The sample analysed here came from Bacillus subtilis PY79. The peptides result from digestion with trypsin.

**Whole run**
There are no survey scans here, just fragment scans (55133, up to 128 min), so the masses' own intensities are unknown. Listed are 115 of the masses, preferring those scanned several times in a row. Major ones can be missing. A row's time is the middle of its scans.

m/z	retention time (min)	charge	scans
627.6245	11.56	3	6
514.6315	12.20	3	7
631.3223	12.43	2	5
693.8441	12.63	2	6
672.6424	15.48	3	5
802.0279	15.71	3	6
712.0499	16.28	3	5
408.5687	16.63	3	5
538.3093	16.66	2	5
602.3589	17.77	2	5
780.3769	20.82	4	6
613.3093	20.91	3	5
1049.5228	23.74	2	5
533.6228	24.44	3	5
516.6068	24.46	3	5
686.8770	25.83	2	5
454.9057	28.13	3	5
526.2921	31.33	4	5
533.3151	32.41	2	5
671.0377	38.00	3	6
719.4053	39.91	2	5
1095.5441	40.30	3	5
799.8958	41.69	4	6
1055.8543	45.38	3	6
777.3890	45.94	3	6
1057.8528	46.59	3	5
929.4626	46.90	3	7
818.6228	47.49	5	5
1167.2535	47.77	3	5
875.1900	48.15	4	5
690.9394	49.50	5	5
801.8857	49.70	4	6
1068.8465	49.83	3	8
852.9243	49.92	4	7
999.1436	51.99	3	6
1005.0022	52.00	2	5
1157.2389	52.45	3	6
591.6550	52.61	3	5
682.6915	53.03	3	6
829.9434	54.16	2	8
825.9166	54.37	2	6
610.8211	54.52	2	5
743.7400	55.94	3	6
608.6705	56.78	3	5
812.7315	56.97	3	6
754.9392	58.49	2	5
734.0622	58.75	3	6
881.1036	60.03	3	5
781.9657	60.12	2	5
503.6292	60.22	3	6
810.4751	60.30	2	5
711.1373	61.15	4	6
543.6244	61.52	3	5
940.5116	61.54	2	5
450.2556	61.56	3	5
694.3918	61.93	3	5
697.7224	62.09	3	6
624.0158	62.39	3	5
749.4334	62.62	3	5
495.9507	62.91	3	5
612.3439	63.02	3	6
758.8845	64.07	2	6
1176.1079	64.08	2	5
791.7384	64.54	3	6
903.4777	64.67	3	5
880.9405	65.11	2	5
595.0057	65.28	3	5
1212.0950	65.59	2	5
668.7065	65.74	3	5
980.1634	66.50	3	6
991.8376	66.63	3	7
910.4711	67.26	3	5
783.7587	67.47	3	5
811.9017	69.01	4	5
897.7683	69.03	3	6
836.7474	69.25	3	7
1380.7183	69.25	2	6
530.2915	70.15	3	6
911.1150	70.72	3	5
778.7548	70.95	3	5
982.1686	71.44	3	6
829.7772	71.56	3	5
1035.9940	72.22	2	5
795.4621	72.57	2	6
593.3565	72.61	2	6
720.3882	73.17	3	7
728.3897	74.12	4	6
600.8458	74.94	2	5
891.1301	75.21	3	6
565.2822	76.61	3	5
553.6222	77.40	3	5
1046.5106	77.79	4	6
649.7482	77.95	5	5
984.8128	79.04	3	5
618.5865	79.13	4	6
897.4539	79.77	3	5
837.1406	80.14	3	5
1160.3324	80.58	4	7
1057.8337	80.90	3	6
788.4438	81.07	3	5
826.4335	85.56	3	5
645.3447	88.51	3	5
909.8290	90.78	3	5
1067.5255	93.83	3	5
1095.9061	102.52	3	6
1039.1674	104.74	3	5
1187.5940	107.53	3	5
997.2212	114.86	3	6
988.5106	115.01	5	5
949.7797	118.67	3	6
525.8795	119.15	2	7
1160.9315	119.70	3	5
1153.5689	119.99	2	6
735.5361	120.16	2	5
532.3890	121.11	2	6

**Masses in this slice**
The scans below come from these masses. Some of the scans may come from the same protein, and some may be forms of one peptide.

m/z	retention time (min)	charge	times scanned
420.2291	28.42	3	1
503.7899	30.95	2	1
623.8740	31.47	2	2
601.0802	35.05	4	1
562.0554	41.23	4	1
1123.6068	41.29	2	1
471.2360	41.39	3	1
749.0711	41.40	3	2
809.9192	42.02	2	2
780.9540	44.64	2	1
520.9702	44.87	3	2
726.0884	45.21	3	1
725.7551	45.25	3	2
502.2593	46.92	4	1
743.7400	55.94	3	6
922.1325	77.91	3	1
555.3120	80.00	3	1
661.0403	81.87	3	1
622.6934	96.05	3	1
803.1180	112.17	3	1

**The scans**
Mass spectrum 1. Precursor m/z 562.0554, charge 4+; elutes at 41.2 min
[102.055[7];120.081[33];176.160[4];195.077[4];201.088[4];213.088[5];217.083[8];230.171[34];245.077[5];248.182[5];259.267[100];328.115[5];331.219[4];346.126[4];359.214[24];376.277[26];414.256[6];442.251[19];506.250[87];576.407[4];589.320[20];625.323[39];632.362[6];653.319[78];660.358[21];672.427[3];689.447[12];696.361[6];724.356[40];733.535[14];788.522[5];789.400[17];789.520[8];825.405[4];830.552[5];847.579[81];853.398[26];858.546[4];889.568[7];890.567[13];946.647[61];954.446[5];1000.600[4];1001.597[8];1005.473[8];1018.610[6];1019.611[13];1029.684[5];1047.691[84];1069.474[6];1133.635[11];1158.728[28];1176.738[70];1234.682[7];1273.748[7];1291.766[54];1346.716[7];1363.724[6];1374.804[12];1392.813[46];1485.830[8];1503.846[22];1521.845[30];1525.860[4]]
Fragment assignments:
| m/z | ion |
|---|---|
| 376.28 | y1+ |
| 733.54 | y2+ |
| 847.58 | y3+ |
| 946.65 | y4+ |
| 1047.69 | y5+ |
| 1176.74 | y6+ |
| 1291.77 | y7+ |
| 1392.81 | y8+ |
| 1521.85 | y9+ |
| 359.21 | b1+ |
| 506.25 | b2+ |
| 653.32 | b3+ |
| 724.36 | b4+ |
| 853.40 | b5+ |
| 954.45 | b6+ |
| 1069.47 | b7+ |
| 830.55 | y3-NH3+ |
| 1029.68 | y5-H2O+ |
| 1158.73 | y6-H2O+ |
| 1273.75 | y7-H2O+ |
| 1374.80 | y8-H2O+ |
| 1503.85 | y9-H2O+ |
| 442.25 | b2-CH4SO+ |
| 589.32 | b3-CH4SO+ |
| 660.36 | b4-CH4SO+ |
| 789.40 | b5-CH4SO+ |
| 1005.47 | b7-CH4SO+ |
| 331.22 | a1+ |
| 625.32 | a3+ |
| 696.36 | a4+ |
| 825.41 | a5+ |
| 201.09 | int AE |
| 217.08 | int TD |
| 245.08 | int DE |
| 328.12 | int ETD-H2O |
| 346.13 | int ETD |
| 672.43 | int TVNK[TMT6plex] |
| 102.06 | immonium E |
| 120.08 | immonium F |
| 230.17 | intact tag |
Candidates:
1. [TMT6plex]-EM[Oxidation]FAETDETVNK[TMT6plex]K[TMT6plex] 0.99
From: Triosephosphate isomerase (tpiA, P27876)

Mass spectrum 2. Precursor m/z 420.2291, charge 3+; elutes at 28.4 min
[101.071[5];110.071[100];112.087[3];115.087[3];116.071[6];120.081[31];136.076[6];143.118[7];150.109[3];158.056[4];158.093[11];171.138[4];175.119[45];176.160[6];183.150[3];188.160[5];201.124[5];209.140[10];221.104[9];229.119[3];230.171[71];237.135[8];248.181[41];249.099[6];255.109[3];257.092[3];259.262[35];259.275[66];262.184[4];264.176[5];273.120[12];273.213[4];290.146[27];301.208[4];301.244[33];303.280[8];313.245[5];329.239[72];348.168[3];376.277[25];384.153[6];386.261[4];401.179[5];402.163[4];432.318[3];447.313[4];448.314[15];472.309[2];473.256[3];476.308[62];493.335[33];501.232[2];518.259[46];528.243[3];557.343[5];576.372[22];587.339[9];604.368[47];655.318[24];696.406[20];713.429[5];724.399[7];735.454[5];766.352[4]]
Fragment assignments:
| m/z | ion |
|---|---|
| 175.12 | y1+ |
| 290.15 | y2+ |
| 518.26 | y4+ |
| 655.32 | y5+ |
| 329.24 | b1+ |
| 476.31 | b2+ |
| 604.37 | b3+ |
| 158.09 | y1-NH3+ |
| 273.12 | y2-NH3+ |
| 401.18 | y3-H2O+ |
| 402.16 | y3-NH3+ |
| 501.23 | y4-NH3+ |
| 766.35 | y6-NH3+ |
| 587.34 | b3-NH3+ |
| 724.40 | b4-NH3+ |
| 301.24 | a1+ |
| 448.31 | a2+ |
| 576.37 | a3+ |
| 201.12 | int VE-CO |
| 209.14 | int HV-CO |
| 229.12 | int VE |
| 237.14 | int HV |
| 101.07 | immonium Q |
| 110.07 | immonium H |
| 112.09 | immonium R-NH3 |
| 120.08 | immonium F |
| 230.17 | intact tag |
Candidates:
1. [TMT6plex]-VFQHVEDR 0.99
From: NADH dehydrogenase-like protein YjlD (yjlD, P80861)

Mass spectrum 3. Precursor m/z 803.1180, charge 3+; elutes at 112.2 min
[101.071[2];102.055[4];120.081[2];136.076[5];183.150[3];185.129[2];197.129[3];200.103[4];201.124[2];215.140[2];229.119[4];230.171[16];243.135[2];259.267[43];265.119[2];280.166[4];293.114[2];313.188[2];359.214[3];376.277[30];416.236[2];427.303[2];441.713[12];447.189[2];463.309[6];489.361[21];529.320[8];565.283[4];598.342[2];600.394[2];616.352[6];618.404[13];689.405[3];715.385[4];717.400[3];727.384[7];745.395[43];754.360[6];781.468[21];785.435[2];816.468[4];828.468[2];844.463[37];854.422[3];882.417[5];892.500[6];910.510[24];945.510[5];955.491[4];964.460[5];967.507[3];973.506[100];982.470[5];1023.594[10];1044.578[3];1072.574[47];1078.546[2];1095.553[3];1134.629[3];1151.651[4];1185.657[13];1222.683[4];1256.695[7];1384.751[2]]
Fragment assignments:
| m/z | ion |
|---|---|
| 376.28 | y1+ |
| 489.36 | y2+ |
| 618.40 | y3+ |
| 781.47 | y4+ |
| 910.51 | y5+ |
| 1023.59 | y6+ |
| 1151.65 | y7+ |
| 1222.68 | y8+ |
| 359.21 | b1+ |
| 416.24 | b2+ |
| 529.32 | b3+ |
| 616.35 | b4+ |
| 745.40 | b5+ |
| 844.46 | b6+ |
| 973.51 | b7+ |
| 1072.57 | b8+ |
| 1185.66 | b9+ |
| 1256.70 | b10+ |
| 1384.75 | b11+ |
| 600.39 | y3-H2O+ |
| 892.50 | y5-H2O+ |
| 1134.63 | y7-NH3+ |
| 598.34 | b4-H2O+ |
| 727.38 | b5-H2O+ |
| 955.49 | b7-H2O+ |
| 717.40 | a5+ |
| 816.47 | a6+ |
| 945.51 | a7+ |
| 1044.58 | a8+ |
| 185.13 | int LA |
| 200.10 | int AQ |
| 201.12 | int IS |
| 215.14 | int IE-CO |
| 229.12 | int EV |
| 243.14 | int IE |
| 265.12 | int EY-CO |
| 293.11 | int EY |
| 313.19 | int LAQ |
| 101.07 | immonium Q |
| 102.06 | immonium E |
| 136.08 | immonium Y |
| 230.17 | intact tag |
Candidates:
1. [TMT6plex]-EGISEVEVLAQIEYELK[TMT6plex] 0.99
From: Putative dipeptidase YkvY (ykvY, O31689)

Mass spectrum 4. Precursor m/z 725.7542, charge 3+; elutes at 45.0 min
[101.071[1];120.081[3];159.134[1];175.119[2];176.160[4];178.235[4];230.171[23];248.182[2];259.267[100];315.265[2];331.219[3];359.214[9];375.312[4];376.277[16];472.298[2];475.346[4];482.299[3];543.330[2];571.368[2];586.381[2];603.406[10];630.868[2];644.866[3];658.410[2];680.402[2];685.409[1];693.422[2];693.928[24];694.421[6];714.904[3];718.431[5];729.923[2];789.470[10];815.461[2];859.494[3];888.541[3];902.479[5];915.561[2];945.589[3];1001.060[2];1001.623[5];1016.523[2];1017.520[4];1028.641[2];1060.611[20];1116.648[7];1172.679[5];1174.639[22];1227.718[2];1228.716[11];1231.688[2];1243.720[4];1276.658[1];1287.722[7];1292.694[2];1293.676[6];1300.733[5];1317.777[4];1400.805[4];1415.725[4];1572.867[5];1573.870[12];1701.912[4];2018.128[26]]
Fragment assignments:
| m/z | ion |
|---|---|
| 376.28 | y1+ |
| 475.35 | y2+ |
| 603.41 | y3+ |
| 718.43 | y4+ |
| 789.47 | y5+ |
| 888.54 | y6+ |
| 1001.62 | y7+ |
| 1116.65 | y8+ |
| 359.21 | b1+ |
| 945.59 | b5+ |
| 1174.64 | b7+ |
| 1572.87 | b11+ |
| 586.38 | y3-NH3+ |
| 331.22 | a1+ |
| 101.07 | immonium Q |
| 230.17 | intact tag |
Candidates:
1. [TMT6plex]-EAGK[TMT6plex]TNDLVADQVK[TMT6plex] 0.90
From: Triosephosphate isomerase (tpiA, P27876)

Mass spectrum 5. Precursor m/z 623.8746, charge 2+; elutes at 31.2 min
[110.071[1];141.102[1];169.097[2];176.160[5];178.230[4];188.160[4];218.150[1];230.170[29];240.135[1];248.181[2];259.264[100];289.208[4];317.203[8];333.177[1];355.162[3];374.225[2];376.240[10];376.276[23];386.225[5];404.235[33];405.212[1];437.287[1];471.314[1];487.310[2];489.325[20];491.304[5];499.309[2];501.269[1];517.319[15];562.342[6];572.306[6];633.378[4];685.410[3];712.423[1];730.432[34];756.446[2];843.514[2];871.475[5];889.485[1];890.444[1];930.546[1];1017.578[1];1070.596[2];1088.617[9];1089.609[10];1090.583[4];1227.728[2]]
Fragment assignments:
| m/z | ion |
|---|---|
| 376.28 | y1+ |
| 491.30 | y2+ |
| 562.34 | y3+ |
| 633.38 | y4+ |
| 730.43 | y5+ |
| 843.51 | y6+ |
| 930.55 | y7+ |
| 317.20 | b1+ |
| 404.24 | b2+ |
| 517.32 | b3+ |
| 685.41 | b5+ |
| 756.45 | b6+ |
| 871.48 | b7+ |
| 712.42 | y5-H2O+ |
| 386.23 | b2-H2O+ |
| 499.31 | b3-H2O+ |
| 289.21 | a1+ |
| 376.24 | a2+ |
| 489.33 | a3+ |
| 141.10 | int PA-CO |
| 169.10 | int PA |
| 240.14 | int PAA |
| 355.16 | int PAAD |
| 230.17 | intact tag |
Candidates:
1. [TMT6plex]-SSIPAADK[TMT6plex] 0.99
From: Triosephosphate isomerase (tpiA, P27876)

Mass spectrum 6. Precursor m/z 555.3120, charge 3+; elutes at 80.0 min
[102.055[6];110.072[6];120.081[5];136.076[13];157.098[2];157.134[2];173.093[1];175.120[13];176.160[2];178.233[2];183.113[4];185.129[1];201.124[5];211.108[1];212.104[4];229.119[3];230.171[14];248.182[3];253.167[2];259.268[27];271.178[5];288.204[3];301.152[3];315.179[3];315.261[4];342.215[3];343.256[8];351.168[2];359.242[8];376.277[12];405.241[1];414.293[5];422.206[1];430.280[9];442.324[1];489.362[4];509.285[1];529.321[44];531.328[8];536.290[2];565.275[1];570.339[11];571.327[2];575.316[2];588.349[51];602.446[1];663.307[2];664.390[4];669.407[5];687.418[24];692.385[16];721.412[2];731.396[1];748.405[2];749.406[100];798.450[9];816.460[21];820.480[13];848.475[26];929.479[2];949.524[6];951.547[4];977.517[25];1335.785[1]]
Fragment assignments:
| m/z | ion |
|---|---|
| 175.12 | y1+ |
| 288.20 | y2+ |
| 359.24 | y3+ |
| 430.28 | y4+ |
| 531.33 | y5+ |
| 588.35 | y6+ |
| 687.42 | y7+ |
| 816.46 | y8+ |
| 343.26 | b1+ |
| 414.29 | b2+ |
| 529.32 | b3+ |
| 692.39 | b4+ |
| 749.41 | b5+ |
| 848.48 | b6+ |
| 977.52 | b7+ |
| 271.18 | y2-NH3+ |
| 342.22 | y3-NH3+ |
| 570.34 | y6-H2O+ |
| 571.33 | y6-NH3+ |
| 669.41 | y7-H2O+ |
| 798.45 | y8-H2O+ |
| 731.40 | b5-H2O+ |
| 315.26 | a1+ |
| 664.39 | a4+ |
| 721.41 | a5+ |
| 820.48 | a6+ |
| 949.52 | a7+ |
| 157.10 | int GV |
| 157.13 | int AL-CO |
| 173.09 | int TA |
| 185.13 | int AL |
| 201.12 | int VE-CO |
| 211.11 | int VE-H2O |
| 229.12 | int VE |
| 301.15 | int GTAA |
| 102.06 | immonium E |
| 136.08 | immonium Y |
| 230.17 | intact tag |
Candidates:
1. [TMT6plex]-LADYGVEVGTAALR 0.99
From: Putative dipeptidase YkvY (ykvY, O31689)

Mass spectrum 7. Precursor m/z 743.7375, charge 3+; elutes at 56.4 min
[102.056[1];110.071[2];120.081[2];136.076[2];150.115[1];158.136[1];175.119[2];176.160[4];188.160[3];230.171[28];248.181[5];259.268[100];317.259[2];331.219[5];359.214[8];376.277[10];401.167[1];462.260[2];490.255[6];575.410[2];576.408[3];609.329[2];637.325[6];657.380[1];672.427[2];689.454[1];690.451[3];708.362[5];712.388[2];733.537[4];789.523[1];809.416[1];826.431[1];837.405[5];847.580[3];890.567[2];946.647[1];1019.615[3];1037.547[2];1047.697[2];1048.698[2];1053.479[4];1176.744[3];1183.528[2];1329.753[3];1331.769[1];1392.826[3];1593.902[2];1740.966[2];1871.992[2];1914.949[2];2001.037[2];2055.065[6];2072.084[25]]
Compared with scan 1, this peptide measures about 16.00 Da lighter. Recurring here: scan 1's b1+, y1+, y2+, y3+, y4+, y5+, y6+ and y8+. Moved by the same mass: scan 1's b2+ to 490.26, b3+ to 637.33, b4+ to 708.36, b5+ to 837.41, b7+ to 1053.48.
Fragment assignments:
| m/z | ion |
|---|---|
| 376.28 | y1+ |
| 733.54 | y2+ |
| 847.58 | y3+ |
| 946.65 | y4+ |
| 1047.70 | y5+ |
| 1176.74 | y6+ |
| 1392.83 | y8+ |
| 359.21 | b1+ |
| 490.26 | b2+ |
| 637.33 | b3+ |
| 708.36 | b4+ |
| 837.41 | b5+ |
| 1053.48 | b7+ |
| 331.22 | a1+ |
| 462.26 | a2+ |
| 609.33 | a3+ |
| 672.43 | int TVNK[TMT6plex] |
| 102.06 | immonium E |
| 120.08 | immonium F |
| 230.17 | intact tag |
| 1048.70 | y5+ isotope |
Candidates:
1. [TMT6plex]-EMFAETDETVNK[TMT6plex]K[TMT6plex] 0.99
From: Triosephosphate isomerase (tpiA, P27876)

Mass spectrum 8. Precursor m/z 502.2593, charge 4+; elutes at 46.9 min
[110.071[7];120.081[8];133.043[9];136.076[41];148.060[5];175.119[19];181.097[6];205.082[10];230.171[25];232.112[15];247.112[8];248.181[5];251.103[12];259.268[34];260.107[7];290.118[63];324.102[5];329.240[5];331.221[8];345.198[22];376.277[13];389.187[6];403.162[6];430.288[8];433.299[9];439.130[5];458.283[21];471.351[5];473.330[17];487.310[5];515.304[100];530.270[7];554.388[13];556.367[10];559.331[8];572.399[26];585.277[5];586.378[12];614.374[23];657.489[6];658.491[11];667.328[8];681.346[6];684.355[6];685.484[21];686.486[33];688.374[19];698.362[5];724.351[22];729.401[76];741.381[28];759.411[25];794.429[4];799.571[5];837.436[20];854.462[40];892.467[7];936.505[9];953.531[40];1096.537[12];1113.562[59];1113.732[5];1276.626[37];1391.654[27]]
Fragment assignments:
| m/z | ion |
|---|---|
| 175.12 | y1+ |
| 331.22 | y2+ |
| 684.36 | y5+ |
| 741.38 | y6+ |
| 854.46 | y7+ |
| 953.53 | y8+ |
| 1113.56 | y9+ |
| 1276.63 | y10+ |
| 1391.65 | y11+ |
| 345.20 | b1+ |
| 458.28 | b2+ |
| 515.30 | b3+ |
| 614.37 | b4+ |
| 729.40 | b5+ |
| 892.47 | b6+ |
| 530.27 | y4-NH3+ |
| 667.33 | y5-NH3+ |
| 724.35 | y6-NH3+ |
| 837.44 | y7-NH3+ |
| 936.51 | y8-NH3+ |
| 1096.54 | y9-NH3+ |
| 430.29 | a2+ |
| 487.31 | a3+ |
| 586.38 | a4+ |
| 232.11 | int C[Carbamidomethyl]V-CO |
| 260.11 | int C[Carbamidomethyl]V |
| 324.10 | int YC[Carbamidomethyl] |
| 439.13 | int DYC[Carbamidomethyl] |
| 110.07 | immonium H |
| 133.04 | immonium C(cam) |
| 136.08 | immonium Y |
| 230.17 | intact tag |
Candidates:
1. [TMT6plex]-DLGVDYC[Carbamidomethyl]VIGHSERR with an M+1 precursor 0.99
From: Triosephosphate isomerase (tpiA, P27876)

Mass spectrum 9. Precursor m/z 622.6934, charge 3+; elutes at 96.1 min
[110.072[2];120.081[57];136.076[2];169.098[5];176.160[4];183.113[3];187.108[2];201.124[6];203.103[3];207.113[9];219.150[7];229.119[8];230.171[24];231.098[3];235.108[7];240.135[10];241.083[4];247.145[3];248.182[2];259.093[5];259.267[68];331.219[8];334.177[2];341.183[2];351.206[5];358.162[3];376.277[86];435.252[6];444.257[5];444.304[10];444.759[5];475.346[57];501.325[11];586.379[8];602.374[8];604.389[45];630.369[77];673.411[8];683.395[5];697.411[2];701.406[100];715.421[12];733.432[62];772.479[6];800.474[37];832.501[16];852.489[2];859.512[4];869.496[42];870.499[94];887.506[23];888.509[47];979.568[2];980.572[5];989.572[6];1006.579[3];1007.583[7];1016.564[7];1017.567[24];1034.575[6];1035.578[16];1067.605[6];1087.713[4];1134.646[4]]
Fragment assignments:
| m/z | ion |
|---|---|
| 376.28 | y1+ |
| 475.35 | y2+ |
| 604.39 | y3+ |
| 733.43 | y4+ |
| 832.50 | y5+ |
| 979.57 | y6+ |
| 331.22 | b1+ |
| 444.30 | b2+ |
| 501.33 | b3+ |
| 630.37 | b4+ |
| 701.41 | b5+ |
| 800.47 | b6+ |
| 887.51 | b7+ |
| 1034.58 | b8+ |
| 586.38 | y3-H2O+ |
| 715.42 | y4-H2O+ |
| 683.40 | b5-H2O+ |
| 869.50 | b7-H2O+ |
| 1016.56 | b8-H2O+ |
| 602.37 | a4+ |
| 673.41 | a5+ |
| 772.48 | a6+ |
| 859.51 | a7+ |
| 1006.58 | a8+ |
| 169.10 | int VS-H2O |
| 187.11 | int VS |
| 201.12 | int VE-CO |
| 207.11 | int SF-CO |
| 219.15 | int FV-CO |
| 229.12 | int VE |
| 231.10 | int EE-CO |
| 235.11 | int SF |
| 241.08 | int EE-H2O |
| 247.15 | int FV |
| 259.09 | int EE |
| 334.18 | int VSF |
| 358.16 | int VEE |
| 120.08 | immonium F |
| 230.17 | intact tag |
Candidates:
1. [TMT6plex]-TLGEAVSFVEEVK[TMT6plex] 0.99
From: Triosephosphate isomerase (tpiA, P27876)

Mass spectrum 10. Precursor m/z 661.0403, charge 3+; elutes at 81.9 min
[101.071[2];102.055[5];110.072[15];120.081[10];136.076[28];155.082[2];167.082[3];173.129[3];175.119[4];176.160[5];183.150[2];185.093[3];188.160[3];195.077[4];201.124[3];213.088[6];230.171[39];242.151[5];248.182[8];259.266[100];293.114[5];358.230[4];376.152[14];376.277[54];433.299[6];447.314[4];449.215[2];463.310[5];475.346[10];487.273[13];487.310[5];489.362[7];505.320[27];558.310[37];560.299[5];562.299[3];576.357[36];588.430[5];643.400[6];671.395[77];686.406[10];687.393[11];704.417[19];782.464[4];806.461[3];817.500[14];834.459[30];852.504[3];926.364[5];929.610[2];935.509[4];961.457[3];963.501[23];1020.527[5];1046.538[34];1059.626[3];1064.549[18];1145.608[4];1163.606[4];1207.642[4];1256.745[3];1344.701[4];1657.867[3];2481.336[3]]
Fragment assignments:
| m/z | ion |
|---|---|
| 376.28 | y1+ |
| 505.32 | y2+ |
| 576.36 | y3+ |
| 704.42 | y4+ |
| 817.50 | y5+ |
| 358.23 | b1+ |
| 487.27 | b2+ |
| 558.31 | b3+ |
| 671.40 | b4+ |
| 834.46 | b5+ |
| 963.50 | b6+ |
| 1064.55 | b7+ |
| 487.31 | y2-H2O+ |
| 686.41 | y4-H2O+ |
| 687.39 | y4-NH3+ |
| 1046.54 | b7-H2O+ |
| 1145.61 | b8-H2O+ |
| 643.40 | a4+ |
| 806.46 | a5+ |
| 935.51 | a6+ |
| 173.13 | int TV-CO |
| 201.12 | int TV |
| 242.15 | int LQ |
| 293.11 | int YE |
| 101.07 | immonium Q |
| 102.06 | immonium E |
| 136.08 | immonium Y |
| 230.17 | intact tag |
Candidates:
1. [TMT6plex]-QEAIYETVLQAEK[TMT6plex] with an M+1 precursor 0.99
From: Putative dipeptidase YkvY (ykvY, O31689)

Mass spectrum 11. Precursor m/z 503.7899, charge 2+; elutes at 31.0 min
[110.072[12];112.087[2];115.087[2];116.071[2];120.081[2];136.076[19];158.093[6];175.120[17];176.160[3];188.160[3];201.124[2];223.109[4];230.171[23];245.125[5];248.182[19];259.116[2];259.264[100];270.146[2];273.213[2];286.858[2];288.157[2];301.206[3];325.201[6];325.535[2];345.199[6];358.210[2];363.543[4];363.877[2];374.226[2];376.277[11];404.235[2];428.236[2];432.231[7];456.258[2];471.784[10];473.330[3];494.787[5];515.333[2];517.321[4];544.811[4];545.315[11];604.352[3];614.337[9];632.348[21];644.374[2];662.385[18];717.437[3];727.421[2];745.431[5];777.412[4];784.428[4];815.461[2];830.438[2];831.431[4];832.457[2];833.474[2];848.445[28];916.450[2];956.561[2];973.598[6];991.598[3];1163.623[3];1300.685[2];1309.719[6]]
Fragment assignments:
| m/z | ion |
|---|---|
| 175.12 | y1+ |
| 662.39 | y6+ |
| 345.20 | b1+ |
| 432.23 | b2+ |
| 545.32 | b3+ |
| 632.35 | b4+ |
| 745.43 | b5+ |
| 832.46 | b6+ |
| 158.09 | y1-NH3+ |
| 245.13 | y2-NH3+ |
| 358.21 | y3-NH3+ |
| 644.37 | y6-H2O+ |
| 614.34 | b4-H2O+ |
| 727.42 | b5-H2O+ |
| 404.24 | a2+ |
| 517.32 | a3+ |
| 604.35 | a4+ |
| 717.44 | a5+ |
| 494.79 | prec-H2O++ |
| 270.15 | int SIS-H2O |
| 288.16 | int SIS |
| 112.09 | immonium R-NH3 |
| 230.17 | intact tag |
Candidates:
1. [TMT6plex]-DSISLSR 0.99
From: Putative dipeptidase YkvY (ykvY, O31689)

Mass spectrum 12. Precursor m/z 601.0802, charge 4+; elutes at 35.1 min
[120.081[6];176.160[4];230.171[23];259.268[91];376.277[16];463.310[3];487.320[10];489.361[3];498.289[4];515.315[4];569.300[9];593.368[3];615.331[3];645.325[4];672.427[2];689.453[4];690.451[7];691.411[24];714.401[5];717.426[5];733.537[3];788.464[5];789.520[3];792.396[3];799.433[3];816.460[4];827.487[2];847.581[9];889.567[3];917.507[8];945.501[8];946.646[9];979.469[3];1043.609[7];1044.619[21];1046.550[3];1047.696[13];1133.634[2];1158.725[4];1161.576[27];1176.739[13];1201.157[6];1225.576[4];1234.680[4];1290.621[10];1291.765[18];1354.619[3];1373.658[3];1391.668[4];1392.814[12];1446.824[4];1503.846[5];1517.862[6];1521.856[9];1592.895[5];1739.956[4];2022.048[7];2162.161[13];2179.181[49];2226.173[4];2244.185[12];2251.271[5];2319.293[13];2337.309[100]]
Relative to scan 1, the neutral mass is about 156.10 Da heavier. Recurring here: scan 1's y2+, y3+, y4+, y5+, y6+, y7+, y8+ and y9+. Shifted by that mass: that scan's b1+ to 515.32 (b2+ here), b7+ to 1225.58 (b8+ here).
Fragment assignments:
| m/z | ion |
|---|---|
| 376.28 | y1+ |
| 733.54 | y2+ |
| 847.58 | y3+ |
| 946.65 | y4+ |
| 1047.70 | y5+ |
| 1176.74 | y6+ |
| 1291.77 | y7+ |
| 1392.81 | y8+ |
| 1521.86 | y9+ |
| 1592.90 | y10+ |
| 1739.96 | y11+ |
| 515.32 | b2+ |
| 1225.58 | b8+ |
| 1354.62 | b9+ |
| 1158.73 | y6-H2O+ |
| 1503.85 | y9-H2O+ |
| 498.29 | b2-NH3+ |
| 645.33 | b3-NH3+ |
| 792.40 | b4-NH3+ |
| 816.46 | b5-CH4SO+ |
| 945.50 | b6-CH4SO+ |
| 1046.55 | b7-CH4SO+ |
| 1161.58 | b8-CH4SO+ |
| 1290.62 | b9-CH4SO+ |
| 1391.67 | b10-CH4SO+ |
| 487.32 | a2+ |
| 1201.16 | prec++ |
| 672.43 | int TVNK[TMT6plex] |
| 120.08 | immonium F |
| 230.17 | intact tag |
Candidates:
1. [TMT6plex]-REM[Oxidation]FAETDETVNK[TMT6plex]K[TMT6plex] 0.99
From: Triosephosphate isomerase (tpiA, P27876)

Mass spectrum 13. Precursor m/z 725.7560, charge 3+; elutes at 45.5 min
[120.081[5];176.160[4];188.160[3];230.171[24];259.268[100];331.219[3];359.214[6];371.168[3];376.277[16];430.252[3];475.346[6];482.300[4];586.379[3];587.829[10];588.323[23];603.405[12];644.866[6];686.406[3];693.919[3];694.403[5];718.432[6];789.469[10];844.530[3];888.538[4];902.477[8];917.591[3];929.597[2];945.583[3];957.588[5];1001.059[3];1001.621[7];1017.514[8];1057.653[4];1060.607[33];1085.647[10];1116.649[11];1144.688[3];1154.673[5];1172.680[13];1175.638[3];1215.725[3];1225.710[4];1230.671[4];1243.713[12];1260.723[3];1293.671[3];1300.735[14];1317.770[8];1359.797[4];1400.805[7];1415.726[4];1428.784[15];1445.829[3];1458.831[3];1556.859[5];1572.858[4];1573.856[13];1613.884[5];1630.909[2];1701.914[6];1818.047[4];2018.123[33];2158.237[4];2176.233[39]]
Same precursor as scan 4. The peaks in common include that scan's y1+, y2+, y3+, y4+, y5+, y6+, y7+ and y8+.
Fragment assignments:
| m/z | ion |
|---|---|
| 376.28 | y1+ |
| 475.35 | y2+ |
| 603.41 | y3+ |
| 718.43 | y4+ |
| 789.47 | y5+ |
| 888.54 | y6+ |
| 1001.62 | y7+ |
| 1116.65 | y8+ |
| 359.21 | b1+ |
| 430.25 | b2+ |
| 844.53 | b4+ |
| 945.58 | b5+ |
| 587.83 | b7++ |
| 1572.86 | b11+ |
| 586.38 | y3-NH3+ |
| 331.22 | a1+ |
| 917.59 | a5+ |
| 230.17 | intact tag |
Candidates:
1. [TMT6plex]-EAGK[TMT6plex]TNDLVADQVK[TMT6plex] 0.99
From: Triosephosphate isomerase (tpiA, P27876)

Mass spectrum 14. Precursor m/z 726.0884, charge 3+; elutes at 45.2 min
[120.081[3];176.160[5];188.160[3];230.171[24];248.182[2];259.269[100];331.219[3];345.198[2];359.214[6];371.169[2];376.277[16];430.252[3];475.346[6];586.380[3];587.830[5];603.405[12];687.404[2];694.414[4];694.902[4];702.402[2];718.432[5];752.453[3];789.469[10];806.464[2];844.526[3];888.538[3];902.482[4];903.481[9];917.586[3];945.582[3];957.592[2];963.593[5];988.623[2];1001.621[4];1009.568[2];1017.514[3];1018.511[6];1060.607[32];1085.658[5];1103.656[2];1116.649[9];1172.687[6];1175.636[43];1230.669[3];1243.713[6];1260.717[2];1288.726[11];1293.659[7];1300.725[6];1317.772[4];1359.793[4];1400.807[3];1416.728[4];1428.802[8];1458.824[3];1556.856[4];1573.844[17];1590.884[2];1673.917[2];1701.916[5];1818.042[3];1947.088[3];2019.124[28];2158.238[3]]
Relative to scan 13, this peptide measures about 1.00 Da heavier. Recurring here: scan 13's y1+, y2+, y3+, y4+, y5+, y6+, y7+ and y8+. Moved by the same mass: that scan's b11+ to 1573.84.
Fragment assignments:
| m/z | ion |
|---|---|
| 376.28 | y1+ |
| 475.35 | y2+ |
| 603.41 | y3+ |
| 718.43 | y4+ |
| 789.47 | y5+ |
| 888.54 | y6+ |
| 1001.62 | y7+ |
| 1116.65 | y8+ |
| 1818.04 | y13+ |
| 359.21 | b1+ |
| 430.25 | b2+ |
| 844.53 | b4+ |
| 945.58 | b5+ |
| 1060.61 | b6+ |
| 1175.64 | b7+ |
| 1288.73 | b8+ |
| 1458.82 | b10+ |
| 1573.84 | b11+ |
| 1701.92 | b12+ |
| 586.38 | y3-NH3+ |
| 331.22 | a1+ |
| 917.59 | a5+ |
| 1260.72 | a8+ |
| 1673.92 | a12+ |
| 230.17 | intact tag |
Candidates:
1. [TMT6plex]-EAGK[TMT6plex]TN[Deamidated]DLVADQVK[TMT6plex] 0.99
From: Triosephosphate isomerase (tpiA, P27876)

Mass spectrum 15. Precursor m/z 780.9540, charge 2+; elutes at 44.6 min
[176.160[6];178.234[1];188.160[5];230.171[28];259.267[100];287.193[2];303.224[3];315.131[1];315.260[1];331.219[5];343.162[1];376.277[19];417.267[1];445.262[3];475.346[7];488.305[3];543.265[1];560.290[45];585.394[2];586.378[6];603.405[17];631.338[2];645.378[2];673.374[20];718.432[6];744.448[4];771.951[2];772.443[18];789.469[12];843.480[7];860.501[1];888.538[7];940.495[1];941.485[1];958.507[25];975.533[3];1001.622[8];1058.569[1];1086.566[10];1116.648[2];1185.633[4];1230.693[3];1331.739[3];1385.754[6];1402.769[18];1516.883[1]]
Compared with scan 4, this peptide measures about 614.35 Da lighter. Recurring here: that scan's y1+, y2+, y3+, y4+, y5+, y6+, y7+ and y8+. Shifted by that mass: that scan's b7+ to 560.29 (b3+ here), b11+ to 958.51 (b7+ here).
Fragment assignments:
| m/z | ion |
|---|---|
| 376.28 | y1+ |
| 475.35 | y2+ |
| 603.41 | y3+ |
| 718.43 | y4+ |
| 789.47 | y5+ |
| 888.54 | y6+ |
| 1001.62 | y7+ |
| 1116.65 | y8+ |
| 1230.69 | y9+ |
| 331.22 | b1+ |
| 445.26 | b2+ |
| 560.29 | b3+ |
| 673.37 | b4+ |
| 772.44 | b5+ |
| 843.48 | b6+ |
| 958.51 | b7+ |
| 1086.57 | b8+ |
| 1185.63 | b9+ |
| 585.39 | y3-H2O+ |
| 586.38 | y3-NH3+ |
| 543.27 | b3-NH3+ |
| 940.50 | b7-H2O+ |
| 941.49 | b7-NH3+ |
| 303.22 | a1+ |
| 417.27 | a2+ |
| 645.38 | a4+ |
| 744.45 | a5+ |
| 1058.57 | a8+ |
| 771.95 | prec-H2O++ |
| 315.13 | int ADQ |
| 343.16 | int NDL |
| 230.17 | intact tag |
Candidates:
1. [TMT6plex]-TNDLVADQVK[TMT6plex] 0.99
From: Triosephosphate isomerase (tpiA, P27876)

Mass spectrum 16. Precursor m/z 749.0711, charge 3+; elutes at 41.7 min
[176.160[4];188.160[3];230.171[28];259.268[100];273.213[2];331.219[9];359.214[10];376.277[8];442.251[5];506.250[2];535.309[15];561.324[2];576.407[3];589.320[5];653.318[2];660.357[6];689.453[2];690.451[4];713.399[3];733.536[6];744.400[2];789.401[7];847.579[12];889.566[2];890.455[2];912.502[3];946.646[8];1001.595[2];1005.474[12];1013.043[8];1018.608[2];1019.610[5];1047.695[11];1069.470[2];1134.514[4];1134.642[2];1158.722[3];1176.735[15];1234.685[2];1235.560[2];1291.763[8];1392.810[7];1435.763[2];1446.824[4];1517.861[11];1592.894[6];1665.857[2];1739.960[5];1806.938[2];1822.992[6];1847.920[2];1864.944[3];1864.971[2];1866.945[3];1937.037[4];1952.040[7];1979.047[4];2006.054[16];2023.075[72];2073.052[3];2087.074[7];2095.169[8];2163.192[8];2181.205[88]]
Same neutral mass as scan 1, in a different charge state and at about the same time. Recurring here: that scan's y1+, y2+, y3+, y4+, y5+, y6+, y7+ and y8+.
Fragment assignments:
| m/z | ion |
|---|---|
| 376.28 | y1+ |
| 733.54 | y2+ |
| 847.58 | y3+ |
| 946.65 | y4+ |
| 1047.70 | y5+ |
| 1176.74 | y6+ |
| 1291.76 | y7+ |
| 1392.81 | y8+ |
| 1592.89 | y10+ |
| 1739.96 | y11+ |
| 359.21 | b1+ |
| 506.25 | b2+ |
| 653.32 | b3+ |
| 1069.47 | b7+ |
| 1158.72 | y6-H2O+ |
| 1822.99 | y12-CH4SO+ |
| 442.25 | b2-CH4SO+ |
| 589.32 | b3-CH4SO+ |
| 660.36 | b4-CH4SO+ |
| 789.40 | b5-CH4SO+ |
| 1005.47 | b7-CH4SO+ |
| 1134.51 | b8-CH4SO+ |
| 1235.56 | b9-CH4SO+ |
| 331.22 | a1+ |
| 230.17 | intact tag |
Candidates:
1. [TMT6plex]-EM[Oxidation]FAETDETVNK[TMT6plex]K[TMT6plex] 0.99
From: Triosephosphate isomerase (tpiA, P27876)

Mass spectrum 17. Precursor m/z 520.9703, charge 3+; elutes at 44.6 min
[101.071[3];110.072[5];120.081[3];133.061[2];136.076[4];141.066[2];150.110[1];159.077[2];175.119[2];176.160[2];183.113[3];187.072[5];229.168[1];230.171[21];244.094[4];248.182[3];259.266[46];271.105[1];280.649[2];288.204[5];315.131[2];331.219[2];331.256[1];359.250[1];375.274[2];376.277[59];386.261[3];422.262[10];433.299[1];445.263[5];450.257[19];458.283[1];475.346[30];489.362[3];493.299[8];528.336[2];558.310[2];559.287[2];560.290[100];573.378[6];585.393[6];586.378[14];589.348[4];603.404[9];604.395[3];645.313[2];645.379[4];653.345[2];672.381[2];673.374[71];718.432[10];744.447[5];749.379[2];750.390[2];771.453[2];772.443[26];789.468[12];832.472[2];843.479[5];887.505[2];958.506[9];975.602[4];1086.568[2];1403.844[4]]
Same neutral mass as scan 15, in a different charge state and at about the same time. Shared peaks include that scan's b6+, b7+, b8+, y1+, y2+, y3+, y4+ and y5+.
Fragment assignments:
| m/z | ion |
|---|---|
| 376.28 | y1+ |
| 475.35 | y2+ |
| 603.40 | y3+ |
| 718.43 | y4+ |
| 789.47 | y5+ |
| 331.22 | b1+ |
| 445.26 | b2+ |
| 560.29 | b3+ |
| 673.37 | b4+ |
| 772.44 | b5+ |
| 843.48 | b6+ |
| 958.51 | b7+ |
| 1086.57 | b8+ |
| 359.25 | y1-NH3+ |
| 585.39 | y3-H2O+ |
| 586.38 | y3-NH3+ |
| 771.45 | y5-H2O+ |
| 645.38 | a4+ |
| 744.45 | a5+ |
| 159.08 | int AD-CO |
| 187.07 | int AD |
| 244.09 | int DQ |
| 315.13 | int ADQ |
| 101.07 | immonium Q |
| 230.17 | intact tag |
Candidates:
1. [TMT6plex]-TNDLVADQVK[TMT6plex] 0.99
From: Triosephosphate isomerase (tpiA, P27876)

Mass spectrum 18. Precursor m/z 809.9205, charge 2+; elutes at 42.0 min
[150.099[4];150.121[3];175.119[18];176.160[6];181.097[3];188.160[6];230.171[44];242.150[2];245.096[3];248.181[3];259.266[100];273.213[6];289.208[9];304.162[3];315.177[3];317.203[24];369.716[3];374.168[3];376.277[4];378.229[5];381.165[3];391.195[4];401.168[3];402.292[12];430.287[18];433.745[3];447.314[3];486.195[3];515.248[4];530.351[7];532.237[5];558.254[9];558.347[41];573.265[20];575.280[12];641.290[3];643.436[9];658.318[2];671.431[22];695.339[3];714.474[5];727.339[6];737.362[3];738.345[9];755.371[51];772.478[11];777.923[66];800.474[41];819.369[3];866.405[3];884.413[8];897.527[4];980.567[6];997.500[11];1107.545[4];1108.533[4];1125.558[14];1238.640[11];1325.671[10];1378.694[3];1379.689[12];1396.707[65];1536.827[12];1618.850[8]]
Fragment assignments:
| m/z | ion |
|---|---|
| 175.12 | y1+ |
| 304.16 | y2+ |
| 391.20 | y3+ |
| 575.28 | y5+ |
| 819.37 | y7+ |
| 317.20 | b1+ |
| 430.29 | b2+ |
| 558.35 | b3+ |
| 671.43 | b4+ |
| 800.47 | b5+ |
| 897.53 | b6+ |
| 374.17 | y3-NH3+ |
| 558.25 | y5-NH3+ |
| 658.32 | y6-CH4SO+ |
| 755.37 | y7-CH4SO+ |
| 884.41 | y8-CH4SO+ |
| 997.50 | y9-CH4SO+ |
| 1125.56 | y10-CH4SO+ |
| 1238.64 | y11-CH4SO+ |
| 980.57 | b7-CH4SO+ |
| 289.21 | a1+ |
| 402.29 | a2+ |
| 530.35 | a3+ |
| 643.44 | a4+ |
| 772.48 | a5+ |
| 777.92 | prec-CH4SO++ |
| 401.17 | int PSSE |
| 230.17 | intact tag |
Candidates:
1. [TMT6plex]-SIQLEPM[Oxidation]PSSER 0.99
From: RNA-binding protein KhpB (khpB, Q01620)

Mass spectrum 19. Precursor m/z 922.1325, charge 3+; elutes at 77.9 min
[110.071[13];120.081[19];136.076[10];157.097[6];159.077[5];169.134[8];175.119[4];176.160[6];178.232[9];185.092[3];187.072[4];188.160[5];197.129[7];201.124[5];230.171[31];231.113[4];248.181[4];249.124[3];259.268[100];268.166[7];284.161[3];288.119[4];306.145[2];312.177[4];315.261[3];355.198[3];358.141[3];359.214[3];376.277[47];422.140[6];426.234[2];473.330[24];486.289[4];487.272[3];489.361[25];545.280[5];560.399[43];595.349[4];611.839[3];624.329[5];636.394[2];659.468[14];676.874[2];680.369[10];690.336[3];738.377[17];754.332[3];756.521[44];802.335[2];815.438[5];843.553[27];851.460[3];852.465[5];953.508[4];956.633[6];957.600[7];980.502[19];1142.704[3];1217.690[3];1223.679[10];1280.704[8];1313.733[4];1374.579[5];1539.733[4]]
Fragment assignments:
| m/z | ion |
|---|---|
| 376.28 | y1+ |
| 489.36 | y2+ |
| 560.40 | y3+ |
| 659.47 | y4+ |
| 756.52 | y5+ |
| 843.55 | y6+ |
| 956.63 | y7+ |
| 1142.70 | y9+ |
| 157.10 | b2+ |
| 754.33 | b7+ |
| 1374.58 | b13+ |
| 690.34 | b7-CH4SO+ |
| 268.17 | int PVA |
| 284.16 | int SPV |
| 288.12 | int TGE |
| 306.15 | int FTG |
| 355.20 | int SPVA |
| 110.07 | immonium H |
| 120.08 | immonium F |
| 230.17 | intact tag |
Candidates:
1. VGAQNM[Oxidation]HFEESGAFTGEISPVALK[TMT6plex] 0.90
From: Triosephosphate isomerase (tpiA, P27876)

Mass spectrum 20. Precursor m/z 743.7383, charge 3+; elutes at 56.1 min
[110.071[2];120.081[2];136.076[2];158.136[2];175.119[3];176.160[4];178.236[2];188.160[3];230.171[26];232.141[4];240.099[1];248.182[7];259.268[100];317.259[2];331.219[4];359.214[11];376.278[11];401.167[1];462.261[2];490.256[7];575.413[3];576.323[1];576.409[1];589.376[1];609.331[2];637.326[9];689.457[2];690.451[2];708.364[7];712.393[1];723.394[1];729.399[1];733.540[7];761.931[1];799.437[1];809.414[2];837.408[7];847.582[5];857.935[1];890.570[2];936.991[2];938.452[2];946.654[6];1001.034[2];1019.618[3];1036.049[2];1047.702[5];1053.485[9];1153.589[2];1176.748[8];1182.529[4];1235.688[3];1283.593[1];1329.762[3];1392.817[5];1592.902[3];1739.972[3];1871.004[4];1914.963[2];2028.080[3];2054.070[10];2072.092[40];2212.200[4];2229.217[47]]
The same precursor as scan 7 and at about the same time. Shared peaks include that scan's b7+, y1+, y2+, y3+, y4+, y5+, y6+ and y8+.
Fragment assignments:
| m/z | ion |
|---|---|
| 376.28 | y1+ |
| 733.54 | y2+ |
| 847.58 | y3+ |
| 946.65 | y4+ |
| 1047.70 | y5+ |
| 1176.75 | y6+ |
| 1392.82 | y8+ |
| 1592.90 | y10+ |
| 1739.97 | y11+ |
| 1871.00 | y12+ |
| 359.21 | b1+ |
| 490.26 | b2+ |
| 637.33 | b3+ |
| 708.36 | b4+ |
| 837.41 | b5+ |
| 938.45 | b6+ |
| 1053.49 | b7+ |
| 1182.53 | b8+ |
| 331.22 | a1+ |
| 462.26 | a2+ |
| 609.33 | a3+ |
| 809.41 | a5+ |
| 2229.22 | prec+ |
| 120.08 | immonium F |
| 230.17 | intact tag |
Candidates:
1. [TMT6plex]-EMFAETDETVNK[TMT6plex]K[TMT6plex] 0.99
From: Triosephosphate isomerase (tpiA, P27876)

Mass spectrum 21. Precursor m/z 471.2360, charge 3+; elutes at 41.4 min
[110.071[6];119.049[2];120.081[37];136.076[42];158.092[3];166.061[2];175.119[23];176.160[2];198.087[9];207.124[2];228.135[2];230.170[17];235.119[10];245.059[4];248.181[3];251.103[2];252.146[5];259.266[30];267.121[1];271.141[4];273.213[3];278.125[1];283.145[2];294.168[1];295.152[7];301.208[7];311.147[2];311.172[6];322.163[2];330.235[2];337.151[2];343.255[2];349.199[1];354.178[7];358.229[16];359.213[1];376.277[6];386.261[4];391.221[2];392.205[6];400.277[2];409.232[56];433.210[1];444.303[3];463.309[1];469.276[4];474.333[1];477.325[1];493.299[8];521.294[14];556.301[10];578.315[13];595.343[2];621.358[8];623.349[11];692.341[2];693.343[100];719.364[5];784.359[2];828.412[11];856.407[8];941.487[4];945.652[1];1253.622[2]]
Fragment assignments:
| m/z | ion |
|---|---|
| 175.12 | y1+ |
| 409.23 | y3+ |
| 556.30 | y4+ |
| 719.36 | y5+ |
| 301.21 | b1+ |
| 358.23 | b2+ |
| 521.29 | b3+ |
| 578.32 | b4+ |
| 693.34 | b5+ |
| 856.41 | b6+ |
| 158.09 | y1-NH3+ |
| 294.17 | y2-H2O+ |
| 295.15 | y2-NH3+ |
| 391.22 | y3-H2O+ |
| 392.21 | y3-NH3+ |
| 273.21 | a1+ |
| 330.24 | a2+ |
| 493.30 | a3+ |
| 828.41 | a6+ |
| 207.12 | int PH-CO |
| 235.12 | int PH |
| 110.07 | immonium H |
| 120.08 | immonium F |
| 136.08 | immonium Y |
| 230.17 | intact tag |
Candidates:
1. [TMT6plex]-AGYGDYFPHR 0.99
From: Putative dipeptidase YkvY (ykvY, O31689)

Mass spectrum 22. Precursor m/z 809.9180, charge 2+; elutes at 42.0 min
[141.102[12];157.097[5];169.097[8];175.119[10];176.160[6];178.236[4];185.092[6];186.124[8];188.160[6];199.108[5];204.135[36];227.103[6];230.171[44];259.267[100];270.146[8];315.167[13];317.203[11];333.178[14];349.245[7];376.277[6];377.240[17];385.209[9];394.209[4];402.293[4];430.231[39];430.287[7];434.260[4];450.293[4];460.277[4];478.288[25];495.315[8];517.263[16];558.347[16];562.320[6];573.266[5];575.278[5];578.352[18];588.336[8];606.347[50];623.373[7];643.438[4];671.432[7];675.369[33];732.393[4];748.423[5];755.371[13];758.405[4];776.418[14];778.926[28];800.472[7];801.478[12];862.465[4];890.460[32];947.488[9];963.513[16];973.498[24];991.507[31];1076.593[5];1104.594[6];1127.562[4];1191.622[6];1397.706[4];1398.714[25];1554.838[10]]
Same precursor as scan 18 and at about the same time. The peaks in common include scan 18's b1+, b2+, b3+, b4+, b5+, y1+ and y5+.
Fragment assignments:
| m/z | ion |
|---|---|
| 175.12 | y1+ |
| 575.28 | y5+ |
| 317.20 | b1+ |
| 430.29 | b2+ |
| 558.35 | b3+ |
| 671.43 | b4+ |
| 800.47 | b5+ |
| 755.37 | y7-CH4SO+ |
| 402.29 | a2+ |
| 643.44 | a4+ |
| 230.17 | intact tag |
Candidates:
1. [TMT6plex]-SIQLEPM[Oxidation]PSSER 0.90
From: RNA-binding protein KhpB (khpB, Q01620)

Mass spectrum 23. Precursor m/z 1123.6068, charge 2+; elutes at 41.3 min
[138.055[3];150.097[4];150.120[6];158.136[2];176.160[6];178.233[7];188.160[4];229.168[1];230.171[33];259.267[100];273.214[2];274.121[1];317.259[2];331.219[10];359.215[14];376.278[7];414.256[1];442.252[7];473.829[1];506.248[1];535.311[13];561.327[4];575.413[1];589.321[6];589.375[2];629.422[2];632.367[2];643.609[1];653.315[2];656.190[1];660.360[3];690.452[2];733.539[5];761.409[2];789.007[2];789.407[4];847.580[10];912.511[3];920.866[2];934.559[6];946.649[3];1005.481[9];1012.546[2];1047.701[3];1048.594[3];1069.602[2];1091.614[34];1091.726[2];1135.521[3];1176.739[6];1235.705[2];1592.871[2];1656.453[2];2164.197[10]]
Fragment assignments:
| m/z | ion |
|---|---|
| 376.28 | y1+ |
| 733.54 | y2+ |
| 847.58 | y3+ |
| 946.65 | y4+ |
| 1047.70 | y5+ |
| 1176.74 | y6+ |
| 359.22 | b1+ |
| 506.25 | b2+ |
| 653.32 | b3+ |
| 442.25 | b2-CH4SO+ |
| 589.32 | b3-CH4SO+ |
| 660.36 | b4-CH4SO+ |
| 789.41 | b5-CH4SO+ |
| 1005.48 | b7-CH4SO+ |
| 331.22 | a1+ |
| 230.17 | intact tag |
Candidates:
1. [TMT6plex]-EM[Oxidation]FAETDETVNK[TMT6plex]K[TMT6plex] with an M+1 precursor 0.99
From: Triosephosphate isomerase (tpiA, P27876)

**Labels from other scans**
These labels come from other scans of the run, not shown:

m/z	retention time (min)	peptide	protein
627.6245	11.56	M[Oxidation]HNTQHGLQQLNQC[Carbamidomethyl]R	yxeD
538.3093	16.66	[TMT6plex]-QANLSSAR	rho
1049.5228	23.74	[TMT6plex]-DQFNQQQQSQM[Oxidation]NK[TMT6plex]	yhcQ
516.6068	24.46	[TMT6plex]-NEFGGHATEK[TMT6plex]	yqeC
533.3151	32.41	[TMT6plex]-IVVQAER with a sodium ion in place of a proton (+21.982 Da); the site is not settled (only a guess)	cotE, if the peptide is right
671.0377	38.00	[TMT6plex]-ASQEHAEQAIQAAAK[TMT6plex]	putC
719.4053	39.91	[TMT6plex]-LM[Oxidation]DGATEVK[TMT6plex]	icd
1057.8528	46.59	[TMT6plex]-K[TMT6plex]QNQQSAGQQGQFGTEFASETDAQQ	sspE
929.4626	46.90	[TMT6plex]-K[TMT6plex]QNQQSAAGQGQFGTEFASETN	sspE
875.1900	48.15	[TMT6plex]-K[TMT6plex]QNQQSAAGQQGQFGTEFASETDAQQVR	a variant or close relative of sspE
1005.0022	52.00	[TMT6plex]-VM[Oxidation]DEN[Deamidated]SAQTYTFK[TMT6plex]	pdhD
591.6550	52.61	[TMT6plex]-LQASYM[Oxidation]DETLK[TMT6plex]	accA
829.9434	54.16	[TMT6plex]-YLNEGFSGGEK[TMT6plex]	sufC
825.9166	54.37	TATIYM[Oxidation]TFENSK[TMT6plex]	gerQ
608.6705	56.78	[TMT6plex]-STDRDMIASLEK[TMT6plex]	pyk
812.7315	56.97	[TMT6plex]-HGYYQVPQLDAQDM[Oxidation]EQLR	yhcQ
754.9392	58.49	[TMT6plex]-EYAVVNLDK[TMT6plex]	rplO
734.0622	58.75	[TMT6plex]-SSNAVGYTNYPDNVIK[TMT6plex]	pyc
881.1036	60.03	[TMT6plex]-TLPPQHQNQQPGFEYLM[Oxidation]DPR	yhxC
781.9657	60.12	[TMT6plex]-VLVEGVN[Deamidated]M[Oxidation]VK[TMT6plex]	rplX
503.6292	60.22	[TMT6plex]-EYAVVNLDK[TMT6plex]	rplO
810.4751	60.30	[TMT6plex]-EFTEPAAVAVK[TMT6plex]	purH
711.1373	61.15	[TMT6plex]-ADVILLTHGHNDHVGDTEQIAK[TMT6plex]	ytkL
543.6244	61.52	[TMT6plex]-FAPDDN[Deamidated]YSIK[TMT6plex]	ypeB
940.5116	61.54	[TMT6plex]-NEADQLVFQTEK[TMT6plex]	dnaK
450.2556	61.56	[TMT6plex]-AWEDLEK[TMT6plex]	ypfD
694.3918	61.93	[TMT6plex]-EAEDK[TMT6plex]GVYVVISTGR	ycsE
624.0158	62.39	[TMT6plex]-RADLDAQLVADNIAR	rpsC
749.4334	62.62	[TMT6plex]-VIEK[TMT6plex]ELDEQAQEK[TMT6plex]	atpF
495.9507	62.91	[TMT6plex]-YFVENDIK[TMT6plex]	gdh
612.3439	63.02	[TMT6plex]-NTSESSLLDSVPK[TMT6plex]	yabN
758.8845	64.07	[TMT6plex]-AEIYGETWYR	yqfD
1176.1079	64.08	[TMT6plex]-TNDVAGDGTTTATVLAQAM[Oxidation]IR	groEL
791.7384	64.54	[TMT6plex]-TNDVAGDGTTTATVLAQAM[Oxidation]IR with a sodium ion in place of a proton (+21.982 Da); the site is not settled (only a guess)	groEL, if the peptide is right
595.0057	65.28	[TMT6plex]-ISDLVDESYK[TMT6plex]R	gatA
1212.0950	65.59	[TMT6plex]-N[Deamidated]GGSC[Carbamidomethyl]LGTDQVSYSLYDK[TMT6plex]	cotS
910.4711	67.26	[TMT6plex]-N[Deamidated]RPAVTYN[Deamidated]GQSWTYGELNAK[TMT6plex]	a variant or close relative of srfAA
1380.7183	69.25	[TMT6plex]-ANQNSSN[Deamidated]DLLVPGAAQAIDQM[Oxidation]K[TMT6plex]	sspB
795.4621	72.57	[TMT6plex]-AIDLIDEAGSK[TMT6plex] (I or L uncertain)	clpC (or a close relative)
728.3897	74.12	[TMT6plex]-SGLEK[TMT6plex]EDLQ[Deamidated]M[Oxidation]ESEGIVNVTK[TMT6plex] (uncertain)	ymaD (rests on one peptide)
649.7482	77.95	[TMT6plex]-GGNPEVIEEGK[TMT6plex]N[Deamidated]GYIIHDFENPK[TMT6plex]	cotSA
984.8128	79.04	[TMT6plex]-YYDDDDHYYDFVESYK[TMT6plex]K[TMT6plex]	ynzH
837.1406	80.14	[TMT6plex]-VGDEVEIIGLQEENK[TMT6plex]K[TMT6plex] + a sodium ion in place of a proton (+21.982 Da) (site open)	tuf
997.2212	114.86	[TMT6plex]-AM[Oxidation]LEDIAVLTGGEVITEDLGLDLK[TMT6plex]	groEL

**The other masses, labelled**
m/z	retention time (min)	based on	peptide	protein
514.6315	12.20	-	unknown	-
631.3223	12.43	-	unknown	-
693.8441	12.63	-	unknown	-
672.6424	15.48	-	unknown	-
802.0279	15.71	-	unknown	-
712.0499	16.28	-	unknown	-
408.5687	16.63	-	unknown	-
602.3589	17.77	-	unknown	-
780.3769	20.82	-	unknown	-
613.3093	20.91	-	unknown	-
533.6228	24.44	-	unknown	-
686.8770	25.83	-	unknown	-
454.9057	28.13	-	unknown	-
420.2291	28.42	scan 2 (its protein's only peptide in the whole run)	[TMT6plex]-VFQHVEDR	yjlD (rests on one peptide)
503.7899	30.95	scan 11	[TMT6plex]-DSISLSR	ykvY
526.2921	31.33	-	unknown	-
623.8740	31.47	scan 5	[TMT6plex]-SSIPAADK[TMT6plex]	tpiA
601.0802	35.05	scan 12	[TMT6plex]-REM[Oxidation]FAETDETVNK[TMT6plex]K[TMT6plex]	tpiA
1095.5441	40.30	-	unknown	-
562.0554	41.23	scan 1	[TMT6plex]-EM[Oxidation]FAETDETVNK[TMT6plex]K[TMT6plex]	tpiA
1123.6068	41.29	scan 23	[TMT6plex]-EM[Oxidation]FAETDETVNK[TMT6plex]K[TMT6plex] with an M+1 precursor	tpiA
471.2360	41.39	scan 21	[TMT6plex]-AGYGDYFPHR	ykvY
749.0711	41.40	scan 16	[TMT6plex]-EM[Oxidation]FAETDETVNK[TMT6plex]K[TMT6plex]	tpiA
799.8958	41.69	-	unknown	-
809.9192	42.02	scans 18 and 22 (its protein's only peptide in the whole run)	[TMT6plex]-SIQLEPM[Oxidation]PSSER	khpB (rests on one peptide)
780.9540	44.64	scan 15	[TMT6plex]-TNDLVADQVK[TMT6plex]	tpiA
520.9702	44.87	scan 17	[TMT6plex]-TNDLVADQVK[TMT6plex]	tpiA
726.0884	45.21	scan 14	[TMT6plex]-EAGK[TMT6plex]TN[Deamidated]DLVADQVK[TMT6plex]	tpiA
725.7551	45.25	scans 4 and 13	[TMT6plex]-EAGK[TMT6plex]TNDLVADQVK[TMT6plex]	tpiA
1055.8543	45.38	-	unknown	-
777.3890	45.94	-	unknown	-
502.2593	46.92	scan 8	[TMT6plex]-DLGVDYC[Carbamidomethyl]VIGHSERR with an M+1 precursor	tpiA
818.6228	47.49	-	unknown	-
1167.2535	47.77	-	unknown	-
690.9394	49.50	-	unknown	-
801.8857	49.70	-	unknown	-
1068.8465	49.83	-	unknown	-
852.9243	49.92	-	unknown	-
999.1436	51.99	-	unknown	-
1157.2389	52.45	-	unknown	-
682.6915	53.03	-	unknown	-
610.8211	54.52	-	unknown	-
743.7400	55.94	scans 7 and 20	[TMT6plex]-EMFAETDETVNK[TMT6plex]K[TMT6plex]	tpiA
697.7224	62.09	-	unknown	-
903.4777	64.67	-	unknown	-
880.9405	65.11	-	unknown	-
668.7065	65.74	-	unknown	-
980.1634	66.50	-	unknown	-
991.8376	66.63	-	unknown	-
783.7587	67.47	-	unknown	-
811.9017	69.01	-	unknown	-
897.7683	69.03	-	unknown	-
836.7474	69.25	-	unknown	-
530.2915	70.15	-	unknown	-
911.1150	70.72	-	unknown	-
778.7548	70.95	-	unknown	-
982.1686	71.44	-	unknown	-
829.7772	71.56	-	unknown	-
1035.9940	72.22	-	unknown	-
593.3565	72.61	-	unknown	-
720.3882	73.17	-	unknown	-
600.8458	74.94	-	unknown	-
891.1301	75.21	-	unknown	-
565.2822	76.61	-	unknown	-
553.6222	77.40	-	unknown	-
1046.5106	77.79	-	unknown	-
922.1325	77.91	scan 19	VGAQNM[Oxidation]HFEESGAFTGEISPVALK[TMT6plex]	tpiA
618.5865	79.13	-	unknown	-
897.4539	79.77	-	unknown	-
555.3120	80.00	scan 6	[TMT6plex]-LADYGVEVGTAALR	ykvY
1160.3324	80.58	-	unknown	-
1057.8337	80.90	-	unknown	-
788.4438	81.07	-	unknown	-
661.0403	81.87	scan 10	[TMT6plex]-QEAIYETVLQAEK[TMT6plex] with an M+1 precursor	ykvY
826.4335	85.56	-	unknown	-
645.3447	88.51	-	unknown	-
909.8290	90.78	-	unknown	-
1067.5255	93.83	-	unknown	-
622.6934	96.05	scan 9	[TMT6plex]-TLGEAVSFVEEVK[TMT6plex]	tpiA
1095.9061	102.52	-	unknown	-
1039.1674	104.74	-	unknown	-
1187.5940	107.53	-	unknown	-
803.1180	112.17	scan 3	[TMT6plex]-EGISEVEVLAQIEYELK[TMT6plex]	ykvY
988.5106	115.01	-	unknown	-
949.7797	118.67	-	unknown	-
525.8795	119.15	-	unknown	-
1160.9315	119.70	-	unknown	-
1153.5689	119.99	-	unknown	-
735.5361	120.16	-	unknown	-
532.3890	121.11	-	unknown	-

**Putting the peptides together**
- Scans 1, 4, 5, 7, 8, 9, 12, 13, 14, 15, 16, 17, 19, 20 and 23: 8 peptides of Triosephosphate isomerase (tpiA, P27876). These scans cover residues 15-35, 61-112 and 135-148 of its 253 residues.
- Scans 3, 6, 10, 11 and 21: 5 peptides of Putative dipeptidase YkvY (ykvY, O31689). These scans cover residues 105-111, 152-182, 247-259 and 285-294 of its 363 residues.